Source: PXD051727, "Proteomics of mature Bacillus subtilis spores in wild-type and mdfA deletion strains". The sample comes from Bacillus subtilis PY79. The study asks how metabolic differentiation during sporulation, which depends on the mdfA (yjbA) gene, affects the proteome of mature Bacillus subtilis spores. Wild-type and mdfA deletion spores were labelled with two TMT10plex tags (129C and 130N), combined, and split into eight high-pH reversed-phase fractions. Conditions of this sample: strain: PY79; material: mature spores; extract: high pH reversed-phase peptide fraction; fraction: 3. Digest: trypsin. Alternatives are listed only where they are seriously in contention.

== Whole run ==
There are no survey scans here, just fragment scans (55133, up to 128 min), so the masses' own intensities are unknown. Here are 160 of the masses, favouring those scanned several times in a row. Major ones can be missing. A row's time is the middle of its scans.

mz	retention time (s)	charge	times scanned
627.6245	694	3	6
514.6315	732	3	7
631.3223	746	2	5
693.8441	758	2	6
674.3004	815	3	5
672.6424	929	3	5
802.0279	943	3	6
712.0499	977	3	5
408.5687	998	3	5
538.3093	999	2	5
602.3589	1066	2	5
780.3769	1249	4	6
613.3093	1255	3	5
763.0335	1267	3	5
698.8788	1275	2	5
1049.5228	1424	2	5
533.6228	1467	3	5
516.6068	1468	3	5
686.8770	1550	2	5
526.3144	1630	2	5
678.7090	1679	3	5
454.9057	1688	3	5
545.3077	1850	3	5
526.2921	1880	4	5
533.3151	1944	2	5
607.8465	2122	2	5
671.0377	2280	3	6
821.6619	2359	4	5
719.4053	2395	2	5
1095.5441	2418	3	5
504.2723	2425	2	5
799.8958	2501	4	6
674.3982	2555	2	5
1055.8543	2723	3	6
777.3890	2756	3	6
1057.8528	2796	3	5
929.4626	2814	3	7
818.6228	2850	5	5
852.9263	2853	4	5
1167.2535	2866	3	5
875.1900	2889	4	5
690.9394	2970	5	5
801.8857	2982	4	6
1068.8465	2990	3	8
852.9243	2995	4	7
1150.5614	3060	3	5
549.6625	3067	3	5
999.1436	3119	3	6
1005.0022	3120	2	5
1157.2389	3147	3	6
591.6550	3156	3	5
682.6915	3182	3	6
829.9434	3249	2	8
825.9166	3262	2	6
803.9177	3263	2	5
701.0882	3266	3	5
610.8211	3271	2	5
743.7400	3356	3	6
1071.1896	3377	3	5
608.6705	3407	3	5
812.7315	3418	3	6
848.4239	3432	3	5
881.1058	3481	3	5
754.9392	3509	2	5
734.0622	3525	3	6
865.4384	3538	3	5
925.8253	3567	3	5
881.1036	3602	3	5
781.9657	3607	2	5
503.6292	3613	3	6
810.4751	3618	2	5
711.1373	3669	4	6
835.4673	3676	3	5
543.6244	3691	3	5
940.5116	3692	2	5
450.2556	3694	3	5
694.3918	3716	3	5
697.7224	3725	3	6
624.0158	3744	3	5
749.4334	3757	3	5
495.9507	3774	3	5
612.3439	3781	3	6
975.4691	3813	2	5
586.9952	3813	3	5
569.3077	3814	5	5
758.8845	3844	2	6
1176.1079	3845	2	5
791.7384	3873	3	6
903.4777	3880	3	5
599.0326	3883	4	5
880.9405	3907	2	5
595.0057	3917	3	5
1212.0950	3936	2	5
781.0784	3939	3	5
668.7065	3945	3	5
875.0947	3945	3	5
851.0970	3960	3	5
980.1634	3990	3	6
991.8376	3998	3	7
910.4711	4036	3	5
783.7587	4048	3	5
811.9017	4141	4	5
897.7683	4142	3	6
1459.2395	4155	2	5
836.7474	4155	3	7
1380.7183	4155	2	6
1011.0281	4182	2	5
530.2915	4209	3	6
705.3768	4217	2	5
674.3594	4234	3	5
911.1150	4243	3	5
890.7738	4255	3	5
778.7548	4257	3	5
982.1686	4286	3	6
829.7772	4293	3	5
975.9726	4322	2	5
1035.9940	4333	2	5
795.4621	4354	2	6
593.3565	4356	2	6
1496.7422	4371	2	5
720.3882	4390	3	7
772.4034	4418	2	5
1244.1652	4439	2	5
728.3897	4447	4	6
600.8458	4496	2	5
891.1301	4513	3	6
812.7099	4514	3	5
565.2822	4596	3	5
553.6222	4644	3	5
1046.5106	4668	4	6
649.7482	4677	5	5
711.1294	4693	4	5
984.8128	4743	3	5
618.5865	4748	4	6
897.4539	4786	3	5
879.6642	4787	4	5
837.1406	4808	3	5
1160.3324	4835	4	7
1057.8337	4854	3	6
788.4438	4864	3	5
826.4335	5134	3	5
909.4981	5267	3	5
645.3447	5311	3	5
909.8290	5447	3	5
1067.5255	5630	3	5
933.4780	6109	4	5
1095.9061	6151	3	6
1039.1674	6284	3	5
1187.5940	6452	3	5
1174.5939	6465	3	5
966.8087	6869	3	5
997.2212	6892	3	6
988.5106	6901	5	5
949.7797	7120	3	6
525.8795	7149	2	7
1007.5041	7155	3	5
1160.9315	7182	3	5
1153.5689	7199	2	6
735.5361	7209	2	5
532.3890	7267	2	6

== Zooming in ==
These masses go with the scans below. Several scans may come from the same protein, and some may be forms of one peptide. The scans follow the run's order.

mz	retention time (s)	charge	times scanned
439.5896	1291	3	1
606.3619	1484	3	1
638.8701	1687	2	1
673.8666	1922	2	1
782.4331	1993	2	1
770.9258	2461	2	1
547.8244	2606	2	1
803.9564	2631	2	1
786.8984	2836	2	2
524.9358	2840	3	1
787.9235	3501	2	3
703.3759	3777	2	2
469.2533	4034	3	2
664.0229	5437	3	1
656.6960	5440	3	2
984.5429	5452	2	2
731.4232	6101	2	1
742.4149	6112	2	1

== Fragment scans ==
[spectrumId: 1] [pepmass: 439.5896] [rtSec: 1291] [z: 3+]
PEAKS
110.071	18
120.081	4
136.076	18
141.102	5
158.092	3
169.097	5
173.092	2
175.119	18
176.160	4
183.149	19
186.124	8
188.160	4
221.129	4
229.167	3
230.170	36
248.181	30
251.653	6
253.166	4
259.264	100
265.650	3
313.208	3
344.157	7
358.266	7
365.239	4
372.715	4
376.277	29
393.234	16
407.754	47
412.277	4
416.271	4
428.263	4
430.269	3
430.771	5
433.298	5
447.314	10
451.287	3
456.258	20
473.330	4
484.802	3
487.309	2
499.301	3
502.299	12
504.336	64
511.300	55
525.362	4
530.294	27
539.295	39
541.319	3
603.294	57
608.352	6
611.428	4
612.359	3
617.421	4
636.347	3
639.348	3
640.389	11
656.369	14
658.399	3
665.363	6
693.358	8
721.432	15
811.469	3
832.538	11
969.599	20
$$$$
Proposed peptides:
  LREGM(ox)PIGAK(tmt): 99%
From: Large ribosomal subunit protein uL5 (rplE, P12877)
Ions assigned: y3+ = 504.336 | b5+ = 603.294 | b5-CH4SO+ = 539.295 | whole tag = 230.170 | y1+ = 376.277 | b4+ = 456.258 | y2+ = 447.314 | y1-H2O+ = 358.266 | b2-NH3+ = 253.166 | y4+ = 617.421 | a4+ = 428.263 | b6-CH4SO+ = 636.347 | y3-NH3+ = 487.309

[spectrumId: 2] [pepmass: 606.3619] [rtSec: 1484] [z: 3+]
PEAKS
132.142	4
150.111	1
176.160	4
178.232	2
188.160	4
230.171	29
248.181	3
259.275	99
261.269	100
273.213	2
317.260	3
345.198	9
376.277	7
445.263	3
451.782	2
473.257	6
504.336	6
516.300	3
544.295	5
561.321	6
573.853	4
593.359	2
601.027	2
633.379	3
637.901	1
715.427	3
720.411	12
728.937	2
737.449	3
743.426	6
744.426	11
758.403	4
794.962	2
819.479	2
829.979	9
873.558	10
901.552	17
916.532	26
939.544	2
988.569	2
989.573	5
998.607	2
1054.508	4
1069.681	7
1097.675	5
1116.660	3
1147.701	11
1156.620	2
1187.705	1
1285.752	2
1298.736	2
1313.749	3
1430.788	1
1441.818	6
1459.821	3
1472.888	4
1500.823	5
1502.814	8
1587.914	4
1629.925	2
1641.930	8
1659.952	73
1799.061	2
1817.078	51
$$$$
Proposed peptides:
  (tmt)-DQAK(tmt)PVSEQK(tmt): 99%
From: Dihydrolipoyllysine-residue acetyltransferase component of acetoin cleaving system (acoC, O31550)
Ions assigned: prec+ = 1817.078 | whole tag = 230.171 | y6+ = 916.532 | b4+ = 901.552 | y4+ = 720.411 | a4+ = 873.558 | b1+ = 345.198 | y1+ = 376.277 | a6+ = 1069.681 | b9+ = 1441.818 | y2+ = 504.336 | b2+ = 473.257 | b6+ = 1097.675 | b3+ = 544.295 | y9+ = 1472.888 | b8+ = 1313.749 | y3+ = 633.379 | a2+ = 445.263 | a3+ = 516.300 | b5+ = 998.607 | a8+ = 1285.752 | y5+ = 819.479

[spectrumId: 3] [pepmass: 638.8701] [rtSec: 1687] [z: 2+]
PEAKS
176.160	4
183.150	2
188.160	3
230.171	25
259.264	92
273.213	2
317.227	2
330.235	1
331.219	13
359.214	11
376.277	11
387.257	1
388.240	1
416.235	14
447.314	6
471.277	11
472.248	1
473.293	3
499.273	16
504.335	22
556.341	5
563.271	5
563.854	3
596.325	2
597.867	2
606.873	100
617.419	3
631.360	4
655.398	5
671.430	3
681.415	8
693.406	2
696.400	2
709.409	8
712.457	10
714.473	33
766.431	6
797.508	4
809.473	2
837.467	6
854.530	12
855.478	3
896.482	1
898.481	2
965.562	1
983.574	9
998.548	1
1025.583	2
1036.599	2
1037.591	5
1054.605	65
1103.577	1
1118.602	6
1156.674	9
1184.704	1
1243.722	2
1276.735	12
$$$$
Relative to scan 1, the neutral mass is about 40.02 Da lighter. Recurring here: that scan's y1+, y2+, y3+ and y4+. Shifted by that mass: that scan's b4+ to 416.235 (b2+ here), b5+ to 563.271 (b3+ here).
Proposed peptides:
  (tmt)-EGM(ox)PIGAK(tmt): 99%
From: Large ribosomal subunit protein uL5 (rplE, P12877)
Ions assigned: prec-CH4SO++ = 606.873 | y5+ = 714.473 | whole tag = 230.171 | y3+ = 504.335 | b3-CH4SO+ = 499.273 | b2+ = 416.235 | a1+ = 331.219 | prec+ = 1276.735 | y7-CH4SO+ = 854.530 | b1+ = 359.214 | y1+ = 376.277 | b5-CH4SO+ = 709.409 | b6-CH4SO+ = 766.431 | b7-CH4SO+ = 837.467 | y2+ = 447.314 | b3+ = 563.271 | y6-CH4SO+ = 797.508 | y4+ = 617.419 | b4-CH4SO+ = 596.325 | a2+ = 388.240

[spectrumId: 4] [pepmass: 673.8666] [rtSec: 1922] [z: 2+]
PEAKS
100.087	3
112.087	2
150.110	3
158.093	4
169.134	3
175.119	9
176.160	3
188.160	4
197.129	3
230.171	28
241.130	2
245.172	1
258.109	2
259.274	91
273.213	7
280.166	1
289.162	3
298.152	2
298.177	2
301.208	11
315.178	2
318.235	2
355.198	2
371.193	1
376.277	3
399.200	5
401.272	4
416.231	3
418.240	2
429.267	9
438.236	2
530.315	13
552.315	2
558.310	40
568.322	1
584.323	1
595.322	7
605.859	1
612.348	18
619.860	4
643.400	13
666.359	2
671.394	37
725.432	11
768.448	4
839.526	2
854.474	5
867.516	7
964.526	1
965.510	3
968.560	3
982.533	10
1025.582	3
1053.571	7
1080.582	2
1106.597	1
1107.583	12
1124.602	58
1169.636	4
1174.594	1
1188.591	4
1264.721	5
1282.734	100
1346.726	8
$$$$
Proposed peptides:
  (tmt)-AQEIPVTGM(ox)R: 99%
From: Dihydrolipoyllysine-residue acetyltransferase component of acetoin cleaving system (acoC, O31550)
Ions assigned: b3+ = 558.310 | b4+ = 671.394 | whole tag = 230.171 | y6-CH4SO+ = 612.348 | a4+ = 643.400 | a3+ = 530.315 | b1+ = 301.208 | y7-CH4SO+ = 725.432 | y9-CH4SO+ = 982.533 | b2+ = 429.267 | y1+ = 175.119 | prec+ = 1346.726 | b6+ = 867.516 | a1+ = 273.213 | y8-CH4SO+ = 854.474 | b5+ = 768.448 | a2+ = 401.272 | y1-NH3+ = 158.093 | b7+ = 968.560 | b8+ = 1025.582 | a6+ = 839.526 | y3-CH4SO+ = 315.178 | int PVTG = 355.198 | int PVT = 298.177 | immonium R-NH3 = 112.087 | int QEI = 371.193 | int PVT-H2O = 280.166

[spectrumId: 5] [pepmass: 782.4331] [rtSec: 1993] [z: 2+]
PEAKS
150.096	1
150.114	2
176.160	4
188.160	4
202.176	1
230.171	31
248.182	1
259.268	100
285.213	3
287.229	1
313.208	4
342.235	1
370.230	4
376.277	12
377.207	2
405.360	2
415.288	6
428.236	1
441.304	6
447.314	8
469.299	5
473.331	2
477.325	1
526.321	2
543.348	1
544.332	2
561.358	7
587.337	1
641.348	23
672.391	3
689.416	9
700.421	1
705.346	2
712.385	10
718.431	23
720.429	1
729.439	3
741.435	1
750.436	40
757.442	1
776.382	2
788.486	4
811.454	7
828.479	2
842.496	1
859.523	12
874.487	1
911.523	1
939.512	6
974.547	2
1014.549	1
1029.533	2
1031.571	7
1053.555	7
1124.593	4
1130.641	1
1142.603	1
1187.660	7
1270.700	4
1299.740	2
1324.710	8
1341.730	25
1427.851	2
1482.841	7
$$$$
Proposed peptides:
  (tmt)-M(ox)GVGDAVQNAK(tmt): 99%
From: Large ribosomal subunit protein uL5 (rplE, P12877)
Ions assigned: prec-CH4SO++ = 750.436 | whole tag = 230.171 | b5-CH4SO+ = 641.348 | y6+ = 859.523 | y1+ = 376.277 | b6-CH4SO+ = 712.385 | y4+ = 689.416 | y2+ = 447.314 | b7-CH4SO+ = 811.454 | y8+ = 1031.571 | b9-CH4SO+ = 1053.555 | y10+ = 1187.660 | y3+ = 561.358 | b8-CH4SO+ = 939.512 | b3-CH4SO+ = 469.299 | b2-CH4SO+ = 370.230 | y5+ = 788.486 | b10-CH4SO+ = 1124.593 | y4-NH3+ = 672.391 | b5+ = 705.346 | b1+ = 377.207 | b6+ = 776.382 | y3-NH3+ = 544.332 | y7+ = 974.547 | b4-CH4SO+ = 526.321 | y3-H2O+ = 543.348 | y8-NH3+ = 1014.549 | y9+ = 1130.641 | y6-NH3+ = 842.496

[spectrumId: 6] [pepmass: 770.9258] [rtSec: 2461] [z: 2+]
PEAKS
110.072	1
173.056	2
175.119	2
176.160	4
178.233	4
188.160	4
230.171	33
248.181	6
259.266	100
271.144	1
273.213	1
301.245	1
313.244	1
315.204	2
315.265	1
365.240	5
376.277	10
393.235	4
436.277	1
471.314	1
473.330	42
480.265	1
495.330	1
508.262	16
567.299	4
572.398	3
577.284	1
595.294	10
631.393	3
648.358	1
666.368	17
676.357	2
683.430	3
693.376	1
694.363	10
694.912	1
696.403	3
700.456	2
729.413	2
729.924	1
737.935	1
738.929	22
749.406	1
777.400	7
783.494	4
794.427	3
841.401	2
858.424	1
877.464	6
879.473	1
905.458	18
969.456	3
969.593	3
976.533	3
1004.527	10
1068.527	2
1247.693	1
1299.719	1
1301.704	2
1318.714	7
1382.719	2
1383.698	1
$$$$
Proposed peptides:
  (tmt)-YDSVM(ox)QVPK(tmt): 99%
From: Large ribosomal subunit protein uL5 (rplE, P12877)
Ions assigned: y2+ = 473.330 | whole tag = 230.171 | prec-CH4SO++ = 738.929 | b6-CH4SO+ = 905.458 | a4+ = 666.368 | b2+ = 508.262 | b4+ = 694.363 | b3+ = 595.294 | y1+ = 376.277 | b7-CH4SO+ = 1004.527 | b5-CH4SO+ = 777.400 | a1+ = 365.240 | b1+ = 393.235 | y5-CH4SO+ = 783.494 | a3+ = 567.299 | y3+ = 572.398 | y4-NH3+ = 683.430 | y7-CH4SO+ = 969.593 | b6+ = 969.456 | b5+ = 841.401 | y4+ = 700.456 | b4-H2O+ = 676.357 | b7+ = 1068.527 | b3-H2O+ = 577.284 | a2+ = 480.265

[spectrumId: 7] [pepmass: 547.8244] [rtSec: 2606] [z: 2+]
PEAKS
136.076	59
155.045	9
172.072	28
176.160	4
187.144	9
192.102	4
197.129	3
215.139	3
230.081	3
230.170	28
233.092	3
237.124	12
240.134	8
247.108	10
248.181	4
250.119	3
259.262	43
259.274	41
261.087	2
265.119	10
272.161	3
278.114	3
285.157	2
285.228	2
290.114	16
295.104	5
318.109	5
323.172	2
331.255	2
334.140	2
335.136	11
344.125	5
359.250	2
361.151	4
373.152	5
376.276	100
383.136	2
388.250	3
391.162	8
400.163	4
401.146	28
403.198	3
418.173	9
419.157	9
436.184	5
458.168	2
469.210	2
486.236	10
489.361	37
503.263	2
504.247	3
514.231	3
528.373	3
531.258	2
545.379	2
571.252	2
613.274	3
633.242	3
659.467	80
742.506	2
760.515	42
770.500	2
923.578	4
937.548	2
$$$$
Proposed peptides:
  GNYTLGIK(tmt): 98%
From: Large ribosomal subunit protein uL5 (rplE, P12877)
Ions assigned: y1+ = 376.276 | y4+ = 659.467 | immonium Y = 136.076 | y5+ = 760.515 | y2+ = 489.361 | b2+ = 172.072 | whole tag = 230.170 | int YT-CO = 237.124 | b3+ = 335.136 | int YT-H2O = 247.108 | int YT = 265.119 | b4-H2O+ = 418.173 | int TL-CO = 187.144 | b4-NH3+ = 419.157 | b2-NH3+ = 155.045 | b3-NH3+ = 318.109 | b4+ = 436.184 | y6+ = 923.578 | y3-H2O+ = 528.373 | int TL = 215.139 | int NY-CO = 250.119 | int TLG = 272.161 | int TL-H2O = 197.129 | int NY = 278.114 | b5-H2O+ = 531.258 | y5-H2O+ = 742.506 | y1-NH3+ = 359.250

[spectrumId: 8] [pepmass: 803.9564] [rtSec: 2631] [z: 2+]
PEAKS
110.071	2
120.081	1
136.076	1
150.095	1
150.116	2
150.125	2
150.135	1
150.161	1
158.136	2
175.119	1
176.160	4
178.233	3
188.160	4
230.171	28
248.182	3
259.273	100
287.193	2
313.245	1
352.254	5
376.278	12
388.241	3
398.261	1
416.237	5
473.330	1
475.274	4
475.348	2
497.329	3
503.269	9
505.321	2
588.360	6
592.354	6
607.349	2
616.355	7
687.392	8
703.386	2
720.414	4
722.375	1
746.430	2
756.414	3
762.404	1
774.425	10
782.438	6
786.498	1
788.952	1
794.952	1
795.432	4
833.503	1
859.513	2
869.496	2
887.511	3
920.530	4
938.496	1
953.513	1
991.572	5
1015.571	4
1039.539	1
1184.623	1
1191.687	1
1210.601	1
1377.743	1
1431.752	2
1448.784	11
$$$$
Proposed peptides:
  (tmt)-GESIASIQSEK(tmt): 99%
From: Dihydrolipoyllysine-residue acetyltransferase component of acetoin cleaving system (acoC, O31550)
Ions assigned: whole tag = 230.171 | y1+ = 376.278 | b6+ = 774.425 | b3+ = 503.269 | b5+ = 687.392 | b4+ = 616.355 | a4+ = 588.360 | y3+ = 592.354 | b2+ = 416.237 | y7+ = 991.572 | b8+ = 1015.571 | y4+ = 720.414 | a3+ = 475.274 | y6+ = 920.530 | b6-H2O+ = 756.414 | a2+ = 388.241 | b7+ = 887.511 | b7-H2O+ = 869.496 | a7+ = 859.513 | b1+ = 287.193 | y2+ = 505.321 | a6+ = 746.430 | y4-NH3+ = 703.386 | y9+ = 1191.687 | y5+ = 833.503 | prec-H2O++ = 794.952

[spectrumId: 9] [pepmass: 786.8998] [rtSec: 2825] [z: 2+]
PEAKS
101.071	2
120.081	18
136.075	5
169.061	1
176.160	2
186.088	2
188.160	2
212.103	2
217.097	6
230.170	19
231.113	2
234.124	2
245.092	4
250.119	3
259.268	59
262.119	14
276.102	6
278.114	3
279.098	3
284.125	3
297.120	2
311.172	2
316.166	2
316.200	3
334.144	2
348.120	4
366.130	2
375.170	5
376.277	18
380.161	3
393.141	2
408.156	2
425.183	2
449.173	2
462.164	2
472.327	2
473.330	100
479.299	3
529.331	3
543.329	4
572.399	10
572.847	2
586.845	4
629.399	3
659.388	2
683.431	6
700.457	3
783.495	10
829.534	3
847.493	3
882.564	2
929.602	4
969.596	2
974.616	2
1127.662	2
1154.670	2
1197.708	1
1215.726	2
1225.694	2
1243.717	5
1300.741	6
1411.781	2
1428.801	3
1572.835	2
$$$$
Against scan 6, the neutral mass is about 31.95 Da heavier. Shared peaks include that scan's y1+, y2+, y3+ and y4+. Moved by the same mass: scan 6's b1+ to 425.183 (b3+ here).
Proposed peptides:
  FNYDSVM(ox)QVPK(tmt): 99%
From: Large ribosomal subunit protein uL5 (rplE, P12877)
Ions assigned: y2+ = 473.330 | whole tag = 230.170 | immonium F = 120.081 | y1+ = 376.277 | b2+ = 262.119 | y5-CH4SO+ = 783.495 | y3+ = 572.399 | int M(ox)Q = 276.102 | y4-NH3+ = 683.431 | immonium Y = 136.075 | int VM(ox)Q = 375.170 | b2-NH3+ = 245.092 | int YDS-H2O = 348.120 | y4+ = 700.457 | int NY = 278.114 | int YD = 279.098 | int NY-CO = 250.119 | y5+ = 847.493 | int YDS = 366.130 | y7-CH4SO+ = 969.596 | a2+ = 234.124 | b3-NH3+ = 408.156 | y6-CH4SO+ = 882.564 | int NYD = 393.141 | immonium Q = 101.071 | int SVM(ox) = 334.144 | b3+ = 425.183 | int DSVM(ox) = 449.173

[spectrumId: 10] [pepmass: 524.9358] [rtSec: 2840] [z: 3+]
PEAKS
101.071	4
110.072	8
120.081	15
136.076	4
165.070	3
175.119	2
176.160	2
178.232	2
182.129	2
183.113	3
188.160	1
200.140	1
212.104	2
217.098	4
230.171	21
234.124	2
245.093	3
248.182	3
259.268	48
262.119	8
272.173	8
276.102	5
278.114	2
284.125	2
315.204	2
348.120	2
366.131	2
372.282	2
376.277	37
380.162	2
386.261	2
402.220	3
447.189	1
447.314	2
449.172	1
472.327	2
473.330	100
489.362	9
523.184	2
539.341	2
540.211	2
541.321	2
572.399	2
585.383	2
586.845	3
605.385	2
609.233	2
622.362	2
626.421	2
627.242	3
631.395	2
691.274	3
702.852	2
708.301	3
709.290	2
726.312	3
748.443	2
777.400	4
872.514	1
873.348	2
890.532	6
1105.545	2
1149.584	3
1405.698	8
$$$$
Same neutral mass as scan 9, at another charge and at about the same time. Shared peaks include scan 9's b2+, y1+, y2+ and y3+.
Proposed peptides:
  FNYDSVM(ox)QVPK(tmt): 99%
From: Large ribosomal subunit protein uL5 (rplE, P12877)
Ions assigned: y2+ = 473.330 | y1+ = 376.277 | whole tag = 230.171 | immonium F = 120.081 | b2+ = 262.119 | int M(ox)Q = 276.102 | immonium Q = 101.071 | immonium Y = 136.076 | b2-NH3+ = 245.093 | b6+ = 726.312 | b6-H2O+ = 708.301 | b5+ = 627.242 | y3+ = 572.399 | int NY = 278.114 | int YDS = 366.131 | b5-H2O+ = 609.233 | b6-NH3+ = 709.290 | a2+ = 234.124 | b7+ = 873.348 | int YDS-H2O = 348.120 | b4+ = 540.211 | b4-NH3+ = 523.184 | int DSVM(ox) = 449.172

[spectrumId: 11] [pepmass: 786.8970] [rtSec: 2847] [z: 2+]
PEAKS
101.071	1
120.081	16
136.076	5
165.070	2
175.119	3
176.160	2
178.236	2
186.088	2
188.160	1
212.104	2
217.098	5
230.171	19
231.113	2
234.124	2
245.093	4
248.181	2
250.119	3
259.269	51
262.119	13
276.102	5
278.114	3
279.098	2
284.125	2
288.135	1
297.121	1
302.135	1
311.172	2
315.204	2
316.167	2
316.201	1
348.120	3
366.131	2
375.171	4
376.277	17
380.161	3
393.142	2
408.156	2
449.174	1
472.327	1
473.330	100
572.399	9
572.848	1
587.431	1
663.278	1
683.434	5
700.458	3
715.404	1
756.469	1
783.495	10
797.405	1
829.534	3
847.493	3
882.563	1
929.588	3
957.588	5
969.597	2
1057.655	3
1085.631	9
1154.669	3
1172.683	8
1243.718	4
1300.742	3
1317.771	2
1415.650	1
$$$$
The same precursor as scan 9 and at about the same time. Shared peaks include that scan's b2+, y1+, y2+, y3+, y4+ and y5+.
Proposed peptides:
  FNYDSVM(ox)QVPK(tmt): 99%
From: Large ribosomal subunit protein uL5 (rplE, P12877)
Ions assigned: y2+ = 473.330 | whole tag = 230.171 | y1+ = 376.277 | immonium F = 120.081 | b2+ = 262.119 | y5-CH4SO+ = 783.495 | y3+ = 572.399 | int M(ox)Q = 276.102 | immonium Y = 136.076 | y4-NH3+ = 683.434 | b2-NH3+ = 245.093 | int VM(ox)Q = 375.171 | y4+ = 700.458 | int NY = 278.114 | int YDS-H2O = 348.120 | int NY-CO = 250.119 | y5+ = 847.493 | int DSV-H2O = 284.125 | int YD = 279.098 | a2+ = 234.124 | int NYD = 393.142 | b3-NH3+ = 408.156 | int YDS = 366.131 | y7-CH4SO+ = 969.597 | immonium Q = 101.071 | y6-CH4SO+ = 882.563 | int DSV = 302.135 | int DSVM(ox) = 449.174

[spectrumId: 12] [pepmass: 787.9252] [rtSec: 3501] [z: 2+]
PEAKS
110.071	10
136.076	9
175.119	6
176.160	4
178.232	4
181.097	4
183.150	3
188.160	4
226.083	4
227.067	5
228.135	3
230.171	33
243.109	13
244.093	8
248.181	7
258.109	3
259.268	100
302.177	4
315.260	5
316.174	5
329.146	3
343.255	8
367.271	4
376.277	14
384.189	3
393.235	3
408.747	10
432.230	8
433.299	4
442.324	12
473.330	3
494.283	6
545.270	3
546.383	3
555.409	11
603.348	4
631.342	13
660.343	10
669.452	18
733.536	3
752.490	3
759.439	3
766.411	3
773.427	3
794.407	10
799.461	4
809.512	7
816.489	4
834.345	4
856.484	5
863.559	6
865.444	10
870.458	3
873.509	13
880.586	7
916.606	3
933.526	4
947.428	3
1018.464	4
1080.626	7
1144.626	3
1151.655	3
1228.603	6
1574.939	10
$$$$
Proposed peptides:
  (tmt)-IVINM(ox)GVGDAVQN: 99%
From: Large ribosomal subunit protein uL5 (rplE, P12877)
Ions assigned: whole tag = 230.171 | b4+ = 669.452 | y2-H2O+ = 243.109 | b6+ = 873.509 | b2+ = 442.324 | b3+ = 555.409 | b1+ = 343.255 | y2-NH3+ = 244.093 | b9-CH4SO+ = 1080.626 | b6-CH4SO+ = 809.512 | b6-NH3+ = 856.484 | a1+ = 315.260 | b5+ = 816.489 | b5-NH3+ = 799.461 | b5-CH4SO+ = 752.490 | b9+ = 1144.626

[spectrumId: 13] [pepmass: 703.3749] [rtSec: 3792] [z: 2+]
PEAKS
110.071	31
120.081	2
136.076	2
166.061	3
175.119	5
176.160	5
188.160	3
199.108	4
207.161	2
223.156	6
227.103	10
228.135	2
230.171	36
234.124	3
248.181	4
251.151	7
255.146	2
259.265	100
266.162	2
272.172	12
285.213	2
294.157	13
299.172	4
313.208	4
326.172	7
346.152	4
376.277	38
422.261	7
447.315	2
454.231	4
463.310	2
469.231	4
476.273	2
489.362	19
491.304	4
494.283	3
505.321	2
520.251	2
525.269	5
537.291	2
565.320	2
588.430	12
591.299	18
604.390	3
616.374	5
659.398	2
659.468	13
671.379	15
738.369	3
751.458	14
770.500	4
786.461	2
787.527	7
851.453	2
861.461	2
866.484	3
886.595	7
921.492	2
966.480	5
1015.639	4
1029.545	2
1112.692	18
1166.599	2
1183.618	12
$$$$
Proposed peptides:
  (tmt)-M(ox)YDFLDK(tmt): 90%
From: Large ribosomal subunit protein uL5 (rplE, P12877)
Ions assigned: y1+ = 376.277 | whole tag = 230.171 | b3-CH4SO+ = 591.299 | prec-CH4SO++ = 671.379 | y4+ = 751.458 | b6-CH4SO+ = 966.480 | y2+ = 491.304 | b4-CH4SO+ = 738.369 | y3+ = 604.390 | y5+ = 866.484 | y6+ = 1029.545 | immonium Y = 136.076 | b5-CH4SO+ = 851.453 | immonium F = 120.081 | b2-CH4SO+ = 476.273

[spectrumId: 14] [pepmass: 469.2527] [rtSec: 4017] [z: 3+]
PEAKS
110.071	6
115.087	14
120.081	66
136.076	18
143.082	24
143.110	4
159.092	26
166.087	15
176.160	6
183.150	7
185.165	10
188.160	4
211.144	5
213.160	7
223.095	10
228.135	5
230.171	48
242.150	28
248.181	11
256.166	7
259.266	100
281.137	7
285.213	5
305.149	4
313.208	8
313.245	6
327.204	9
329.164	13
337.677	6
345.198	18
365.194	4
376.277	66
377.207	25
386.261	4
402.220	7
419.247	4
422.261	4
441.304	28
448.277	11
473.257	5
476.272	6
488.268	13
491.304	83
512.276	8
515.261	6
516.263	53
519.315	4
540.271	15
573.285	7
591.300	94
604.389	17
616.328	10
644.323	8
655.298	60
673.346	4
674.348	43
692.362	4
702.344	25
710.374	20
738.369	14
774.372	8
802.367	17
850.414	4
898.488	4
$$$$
Same neutral mass as scan 13, at another charge, but 4 min later. The peaks in common include scan 13's y1+, y2+ and y3+.
Proposed peptides:
  (tmt)-M(ox)YDFLDK(tmt): 99%
From: Large ribosomal subunit protein uL5 (rplE, P12877)
Ions assigned: b3-CH4SO+ = 591.300 | y2+ = 491.304 | y1+ = 376.277 | immonium F = 120.081 | b3+ = 655.298 | whole tag = 230.171 | b1+ = 377.207 | immonium Y = 136.076 | y3+ = 604.389 | b4+ = 802.367 | b2+ = 540.271 | b4-CH4SO+ = 738.369 | a2+ = 512.276 | a4+ = 774.372 | b2-CH4SO+ = 476.272

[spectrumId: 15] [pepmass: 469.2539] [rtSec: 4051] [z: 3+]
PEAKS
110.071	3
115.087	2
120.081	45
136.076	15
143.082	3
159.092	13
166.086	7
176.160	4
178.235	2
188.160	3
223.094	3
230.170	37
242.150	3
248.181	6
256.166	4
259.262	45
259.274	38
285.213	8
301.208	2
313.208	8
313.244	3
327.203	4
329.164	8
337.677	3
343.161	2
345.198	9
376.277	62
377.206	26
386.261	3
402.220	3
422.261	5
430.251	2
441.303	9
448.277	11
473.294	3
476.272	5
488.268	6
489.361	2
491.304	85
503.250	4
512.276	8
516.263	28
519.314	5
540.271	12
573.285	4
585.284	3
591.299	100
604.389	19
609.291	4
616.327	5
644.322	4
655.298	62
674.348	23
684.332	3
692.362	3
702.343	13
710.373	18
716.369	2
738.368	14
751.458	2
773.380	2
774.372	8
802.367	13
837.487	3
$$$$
Same precursor as scan 14. The peaks in common include that scan's b1+, b2+, b3+, b4+, y1+, y2+ and y3+.
Proposed peptides:
  (tmt)-M(ox)YDFLDK(tmt): 99%
From: Large ribosomal subunit protein uL5 (rplE, P12877)
Ions assigned: b3-CH4SO+ = 591.299 | y2+ = 491.304 | y1+ = 376.277 | b3+ = 655.298 | immonium F = 120.081 | whole tag = 230.170 | b1+ = 377.206 | y3+ = 604.389 | immonium Y = 136.076 | b4-CH4SO+ = 738.368 | b4+ = 802.367 | b2+ = 540.271 | a4+ = 774.372 | a2+ = 512.276 | b2-CH4SO+ = 476.272 | y2-H2O+ = 473.294 | y4+ = 751.458

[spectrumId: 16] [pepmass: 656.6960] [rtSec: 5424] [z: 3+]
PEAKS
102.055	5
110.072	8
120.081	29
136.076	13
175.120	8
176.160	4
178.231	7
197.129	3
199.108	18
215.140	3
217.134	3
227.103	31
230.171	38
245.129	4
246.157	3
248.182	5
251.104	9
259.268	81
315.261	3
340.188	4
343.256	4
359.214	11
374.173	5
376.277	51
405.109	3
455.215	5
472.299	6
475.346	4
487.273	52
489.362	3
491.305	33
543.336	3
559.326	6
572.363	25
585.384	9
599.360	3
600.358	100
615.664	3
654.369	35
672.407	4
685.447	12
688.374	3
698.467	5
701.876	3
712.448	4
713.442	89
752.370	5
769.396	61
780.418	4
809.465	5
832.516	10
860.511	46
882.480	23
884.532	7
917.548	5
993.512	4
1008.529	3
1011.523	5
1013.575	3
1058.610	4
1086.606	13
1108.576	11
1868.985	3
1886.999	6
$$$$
Proposed peptides:
  (tmt)-EQLIFPEIDYDK(tmt): 99%
From: Large ribosomal subunit protein uL5 (rplE, P12877)
Ions assigned: b3+ = 600.358 | b4+ = 713.442 | y4+ = 769.396 | b2+ = 487.273 | y1+ = 376.277 | b5+ = 860.511 | whole tag = 230.171 | y3+ = 654.369 | y2+ = 491.305 | int PE = 227.103 | immonium F = 120.081 | a3+ = 572.363 | y5+ = 882.480 | int PE-CO = 199.108 | b7+ = 1086.606 | immonium Y = 136.076 | a4+ = 685.447 | b1+ = 359.214 | y7+ = 1108.576 | a5+ = 832.516 | y6+ = 1011.523 | y4-NH3+ = 752.370 | immonium E = 102.055 | int FPE = 374.173 | int PEID = 455.215 | a7+ = 1058.610 | int PEI = 340.188 | y6-H2O+ = 993.512 | int FP = 245.129 | int FP-CO = 217.134 | y2++ = 246.157

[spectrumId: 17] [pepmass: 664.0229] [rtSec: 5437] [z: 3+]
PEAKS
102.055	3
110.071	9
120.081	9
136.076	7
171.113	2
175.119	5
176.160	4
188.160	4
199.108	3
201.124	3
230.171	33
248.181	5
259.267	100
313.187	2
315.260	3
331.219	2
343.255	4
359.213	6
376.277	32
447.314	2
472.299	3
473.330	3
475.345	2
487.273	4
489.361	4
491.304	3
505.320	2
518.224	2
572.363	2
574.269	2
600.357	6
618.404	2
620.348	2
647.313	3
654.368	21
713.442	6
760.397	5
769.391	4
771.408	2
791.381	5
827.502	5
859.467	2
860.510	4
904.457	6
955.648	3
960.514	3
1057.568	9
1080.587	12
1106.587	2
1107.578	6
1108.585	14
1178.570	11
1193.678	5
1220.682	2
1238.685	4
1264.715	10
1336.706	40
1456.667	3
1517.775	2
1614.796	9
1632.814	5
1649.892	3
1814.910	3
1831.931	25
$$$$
Relative to scan 16, the neutral mass is about 21.98 Da heavier. The peaks in common include that scan's b1+, b2+, b3+, b4+, b5+, y1+, y2+ and y3+. Moved by the same mass: that scan's y4+ to 791.381, y5+ to 904.457.
Proposed peptides:
  (tmt)-EQLIFPEIDYDK(tmt) and a sodium ion in place of a proton (+21.982 Da), position not fixed by the fragments: 90%
From: Large ribosomal subunit protein uL5 (rplE, P12877)
Ions assigned: b9+ = 1336.706 | whole tag = 230.171 | y1+ = 376.277 | y3+ = 654.368 | immonium F = 120.081 | b11+ = 1614.796 | immonium Y = 136.076 | b4+ = 713.442 | b3+ = 600.357 | b1+ = 359.213 | y5+ = 904.457 | y4+ = 791.381 | b2+ = 487.273 | b5+ = 860.510 | immonium E = 102.055 | y2+ = 491.304 | a1+ = 331.219 | a3+ = 572.363

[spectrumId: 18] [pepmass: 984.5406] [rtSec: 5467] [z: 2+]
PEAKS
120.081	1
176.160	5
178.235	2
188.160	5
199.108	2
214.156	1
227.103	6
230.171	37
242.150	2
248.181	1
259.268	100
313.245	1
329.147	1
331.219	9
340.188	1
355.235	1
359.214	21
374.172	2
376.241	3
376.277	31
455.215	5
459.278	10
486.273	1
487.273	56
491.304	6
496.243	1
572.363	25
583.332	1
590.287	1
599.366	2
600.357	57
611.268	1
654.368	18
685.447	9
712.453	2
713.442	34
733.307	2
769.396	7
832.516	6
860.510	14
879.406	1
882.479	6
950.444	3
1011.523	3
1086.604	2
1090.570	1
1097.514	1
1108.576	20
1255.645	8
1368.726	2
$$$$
The same neutral mass as scan 16, in a different charge state. Recurring here: that scan's b7+, y1+, y2+, y3+, y4+, y5+, y6+ and y7+.
Proposed peptides:
  (tmt)-EQLIFPEIDYDK(tmt): 99%
From: Large ribosomal subunit protein uL5 (rplE, P12877)
Ions assigned: b3+ = 600.357 | b2+ = 487.273 | whole tag = 230.171 | b4+ = 713.442 | y1+ = 376.277 | a3+ = 572.363 | b1+ = 359.214 | y7+ = 1108.576 | y3+ = 654.368 | b5+ = 860.510 | a2+ = 459.278 | a4+ = 685.447 | a1+ = 331.219 | y8+ = 1255.645 | y4+ = 769.396 | y2+ = 491.304 | y5+ = 882.479 | int PE = 227.103 | a5+ = 832.516 | int PEID = 455.215 | y6+ = 1011.523 | b7+ = 1086.604 | int FPE = 374.172 | int PEIDYD = 733.307 | y9+ = 1368.726 | int QL = 242.150 | int PE-CO = 199.108 | int PEI = 340.188 | int QL-CO = 214.156 | int QLI = 355.235 | immonium F = 120.081 | b3-NH3+ = 583.332 | y7-H2O+ = 1090.570

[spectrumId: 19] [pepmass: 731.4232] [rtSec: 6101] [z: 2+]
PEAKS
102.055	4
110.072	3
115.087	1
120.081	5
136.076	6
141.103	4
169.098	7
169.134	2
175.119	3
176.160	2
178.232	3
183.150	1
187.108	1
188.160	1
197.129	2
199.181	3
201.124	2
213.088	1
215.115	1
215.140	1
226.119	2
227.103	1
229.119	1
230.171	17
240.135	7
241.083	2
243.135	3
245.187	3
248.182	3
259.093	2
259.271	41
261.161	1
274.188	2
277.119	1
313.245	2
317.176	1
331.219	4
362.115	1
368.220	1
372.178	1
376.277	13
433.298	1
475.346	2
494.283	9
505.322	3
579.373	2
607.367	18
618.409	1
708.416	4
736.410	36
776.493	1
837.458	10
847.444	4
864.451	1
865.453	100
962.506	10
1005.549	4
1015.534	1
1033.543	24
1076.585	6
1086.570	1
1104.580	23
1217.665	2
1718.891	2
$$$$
Proposed peptides:
  (tmt)-TYLEEPAALIL: 99%
From: Dihydrolipoyllysine-residue acetyltransferase component of acetoin cleaving system (acoC, O31550)
Ions assigned: b5+ = 865.453 | b4+ = 736.410 | b7+ = 1033.543 | b8+ = 1104.580 | b3+ = 607.367 | whole tag = 230.171 | a5+ = 837.458 | b6+ = 962.506 | b2+ = 494.283 | int PAA = 240.135 | int PA = 169.098 | a8+ = 1076.585 | immonium Y = 136.076 | a7+ = 1005.549 | b5-H2O+ = 847.444 | immonium E = 102.055 | b1+ = 331.219 | a4+ = 708.416 | int PA-CO = 141.103 | y2+ = 245.187 | int LE = 243.135 | b9+ = 1217.665 | int EE = 259.093 | int EE-H2O = 241.083 | a3+ = 579.373 | int LE-CO = 215.140 | b7-H2O+ = 1015.534 | int EP = 227.103 | int LEE = 372.178 | b8-H2O+ = 1086.570

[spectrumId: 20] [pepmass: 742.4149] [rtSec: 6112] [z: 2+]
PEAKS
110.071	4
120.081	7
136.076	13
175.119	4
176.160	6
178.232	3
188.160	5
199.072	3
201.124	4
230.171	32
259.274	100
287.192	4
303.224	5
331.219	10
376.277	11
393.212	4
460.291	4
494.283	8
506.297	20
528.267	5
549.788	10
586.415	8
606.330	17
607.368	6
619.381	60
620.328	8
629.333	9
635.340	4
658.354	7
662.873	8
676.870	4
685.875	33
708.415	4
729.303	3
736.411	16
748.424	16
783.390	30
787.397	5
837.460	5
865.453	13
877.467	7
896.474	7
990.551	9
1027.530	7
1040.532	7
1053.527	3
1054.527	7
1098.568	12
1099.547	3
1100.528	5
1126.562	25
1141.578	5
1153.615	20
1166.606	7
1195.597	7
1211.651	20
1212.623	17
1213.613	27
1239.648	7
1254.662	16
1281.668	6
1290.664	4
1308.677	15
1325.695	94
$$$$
Proposed peptides: not identified

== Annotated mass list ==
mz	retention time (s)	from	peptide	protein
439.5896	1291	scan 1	LREGM(ox)PIGAK(tmt)	rplE
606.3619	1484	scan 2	(tmt)-DQAK(tmt)PVSEQK(tmt)	acoC
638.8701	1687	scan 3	(tmt)-EGM(ox)PIGAK(tmt)	rplE
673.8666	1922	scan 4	(tmt)-AQEIPVTGM(ox)R	acoC
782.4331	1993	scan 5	(tmt)-M(ox)GVGDAVQNAK(tmt)	rplE
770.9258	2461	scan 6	(tmt)-YDSVM(ox)QVPK(tmt)	rplE
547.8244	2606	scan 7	GNYTLGIK(tmt)	rplE
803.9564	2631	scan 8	(tmt)-GESIASIQSEK(tmt)	acoC
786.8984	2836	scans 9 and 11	FNYDSVM(ox)QVPK(tmt)	rplE
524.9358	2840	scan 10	FNYDSVM(ox)QVPK(tmt)	rplE
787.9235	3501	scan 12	(tmt)-IVINM(ox)GVGDAVQN	rplE
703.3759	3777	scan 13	(tmt)-M(ox)YDFLDK(tmt)	rplE
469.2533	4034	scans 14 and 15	(tmt)-M(ox)YDFLDK(tmt)	rplE
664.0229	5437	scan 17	(tmt)-EQLIFPEIDYDK(tmt) + a sodium ion in place of a proton (+21.982 Da) (site open)	rplE
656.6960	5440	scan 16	(tmt)-EQLIFPEIDYDK(tmt)	rplE
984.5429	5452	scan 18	(tmt)-EQLIFPEIDYDK(tmt)	rplE
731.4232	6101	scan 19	(tmt)-TYLEEPAALIL	acoC
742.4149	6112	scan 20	not assigned	-

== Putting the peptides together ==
- Scans 1, 3, 5, 6, 7, 9, 10, 11, 12, 13, 14, 15, 16, 17 and 18: 9 peptides of Large ribosomal subunit protein uL5 (rplE, P12877). These scans cover residues 20-30, 34-48, 79-88, 96-102 and 126-145 of its 179 residues.
- Scans 2, 4, 8 and 19: 4 peptides of Dihydrolipoyllysine-residue acetyltransferase component of acetoin cleaving system (acoC, O31550). These scans cover residues 33-43, 161-180 and 388-398 of its 398 residues.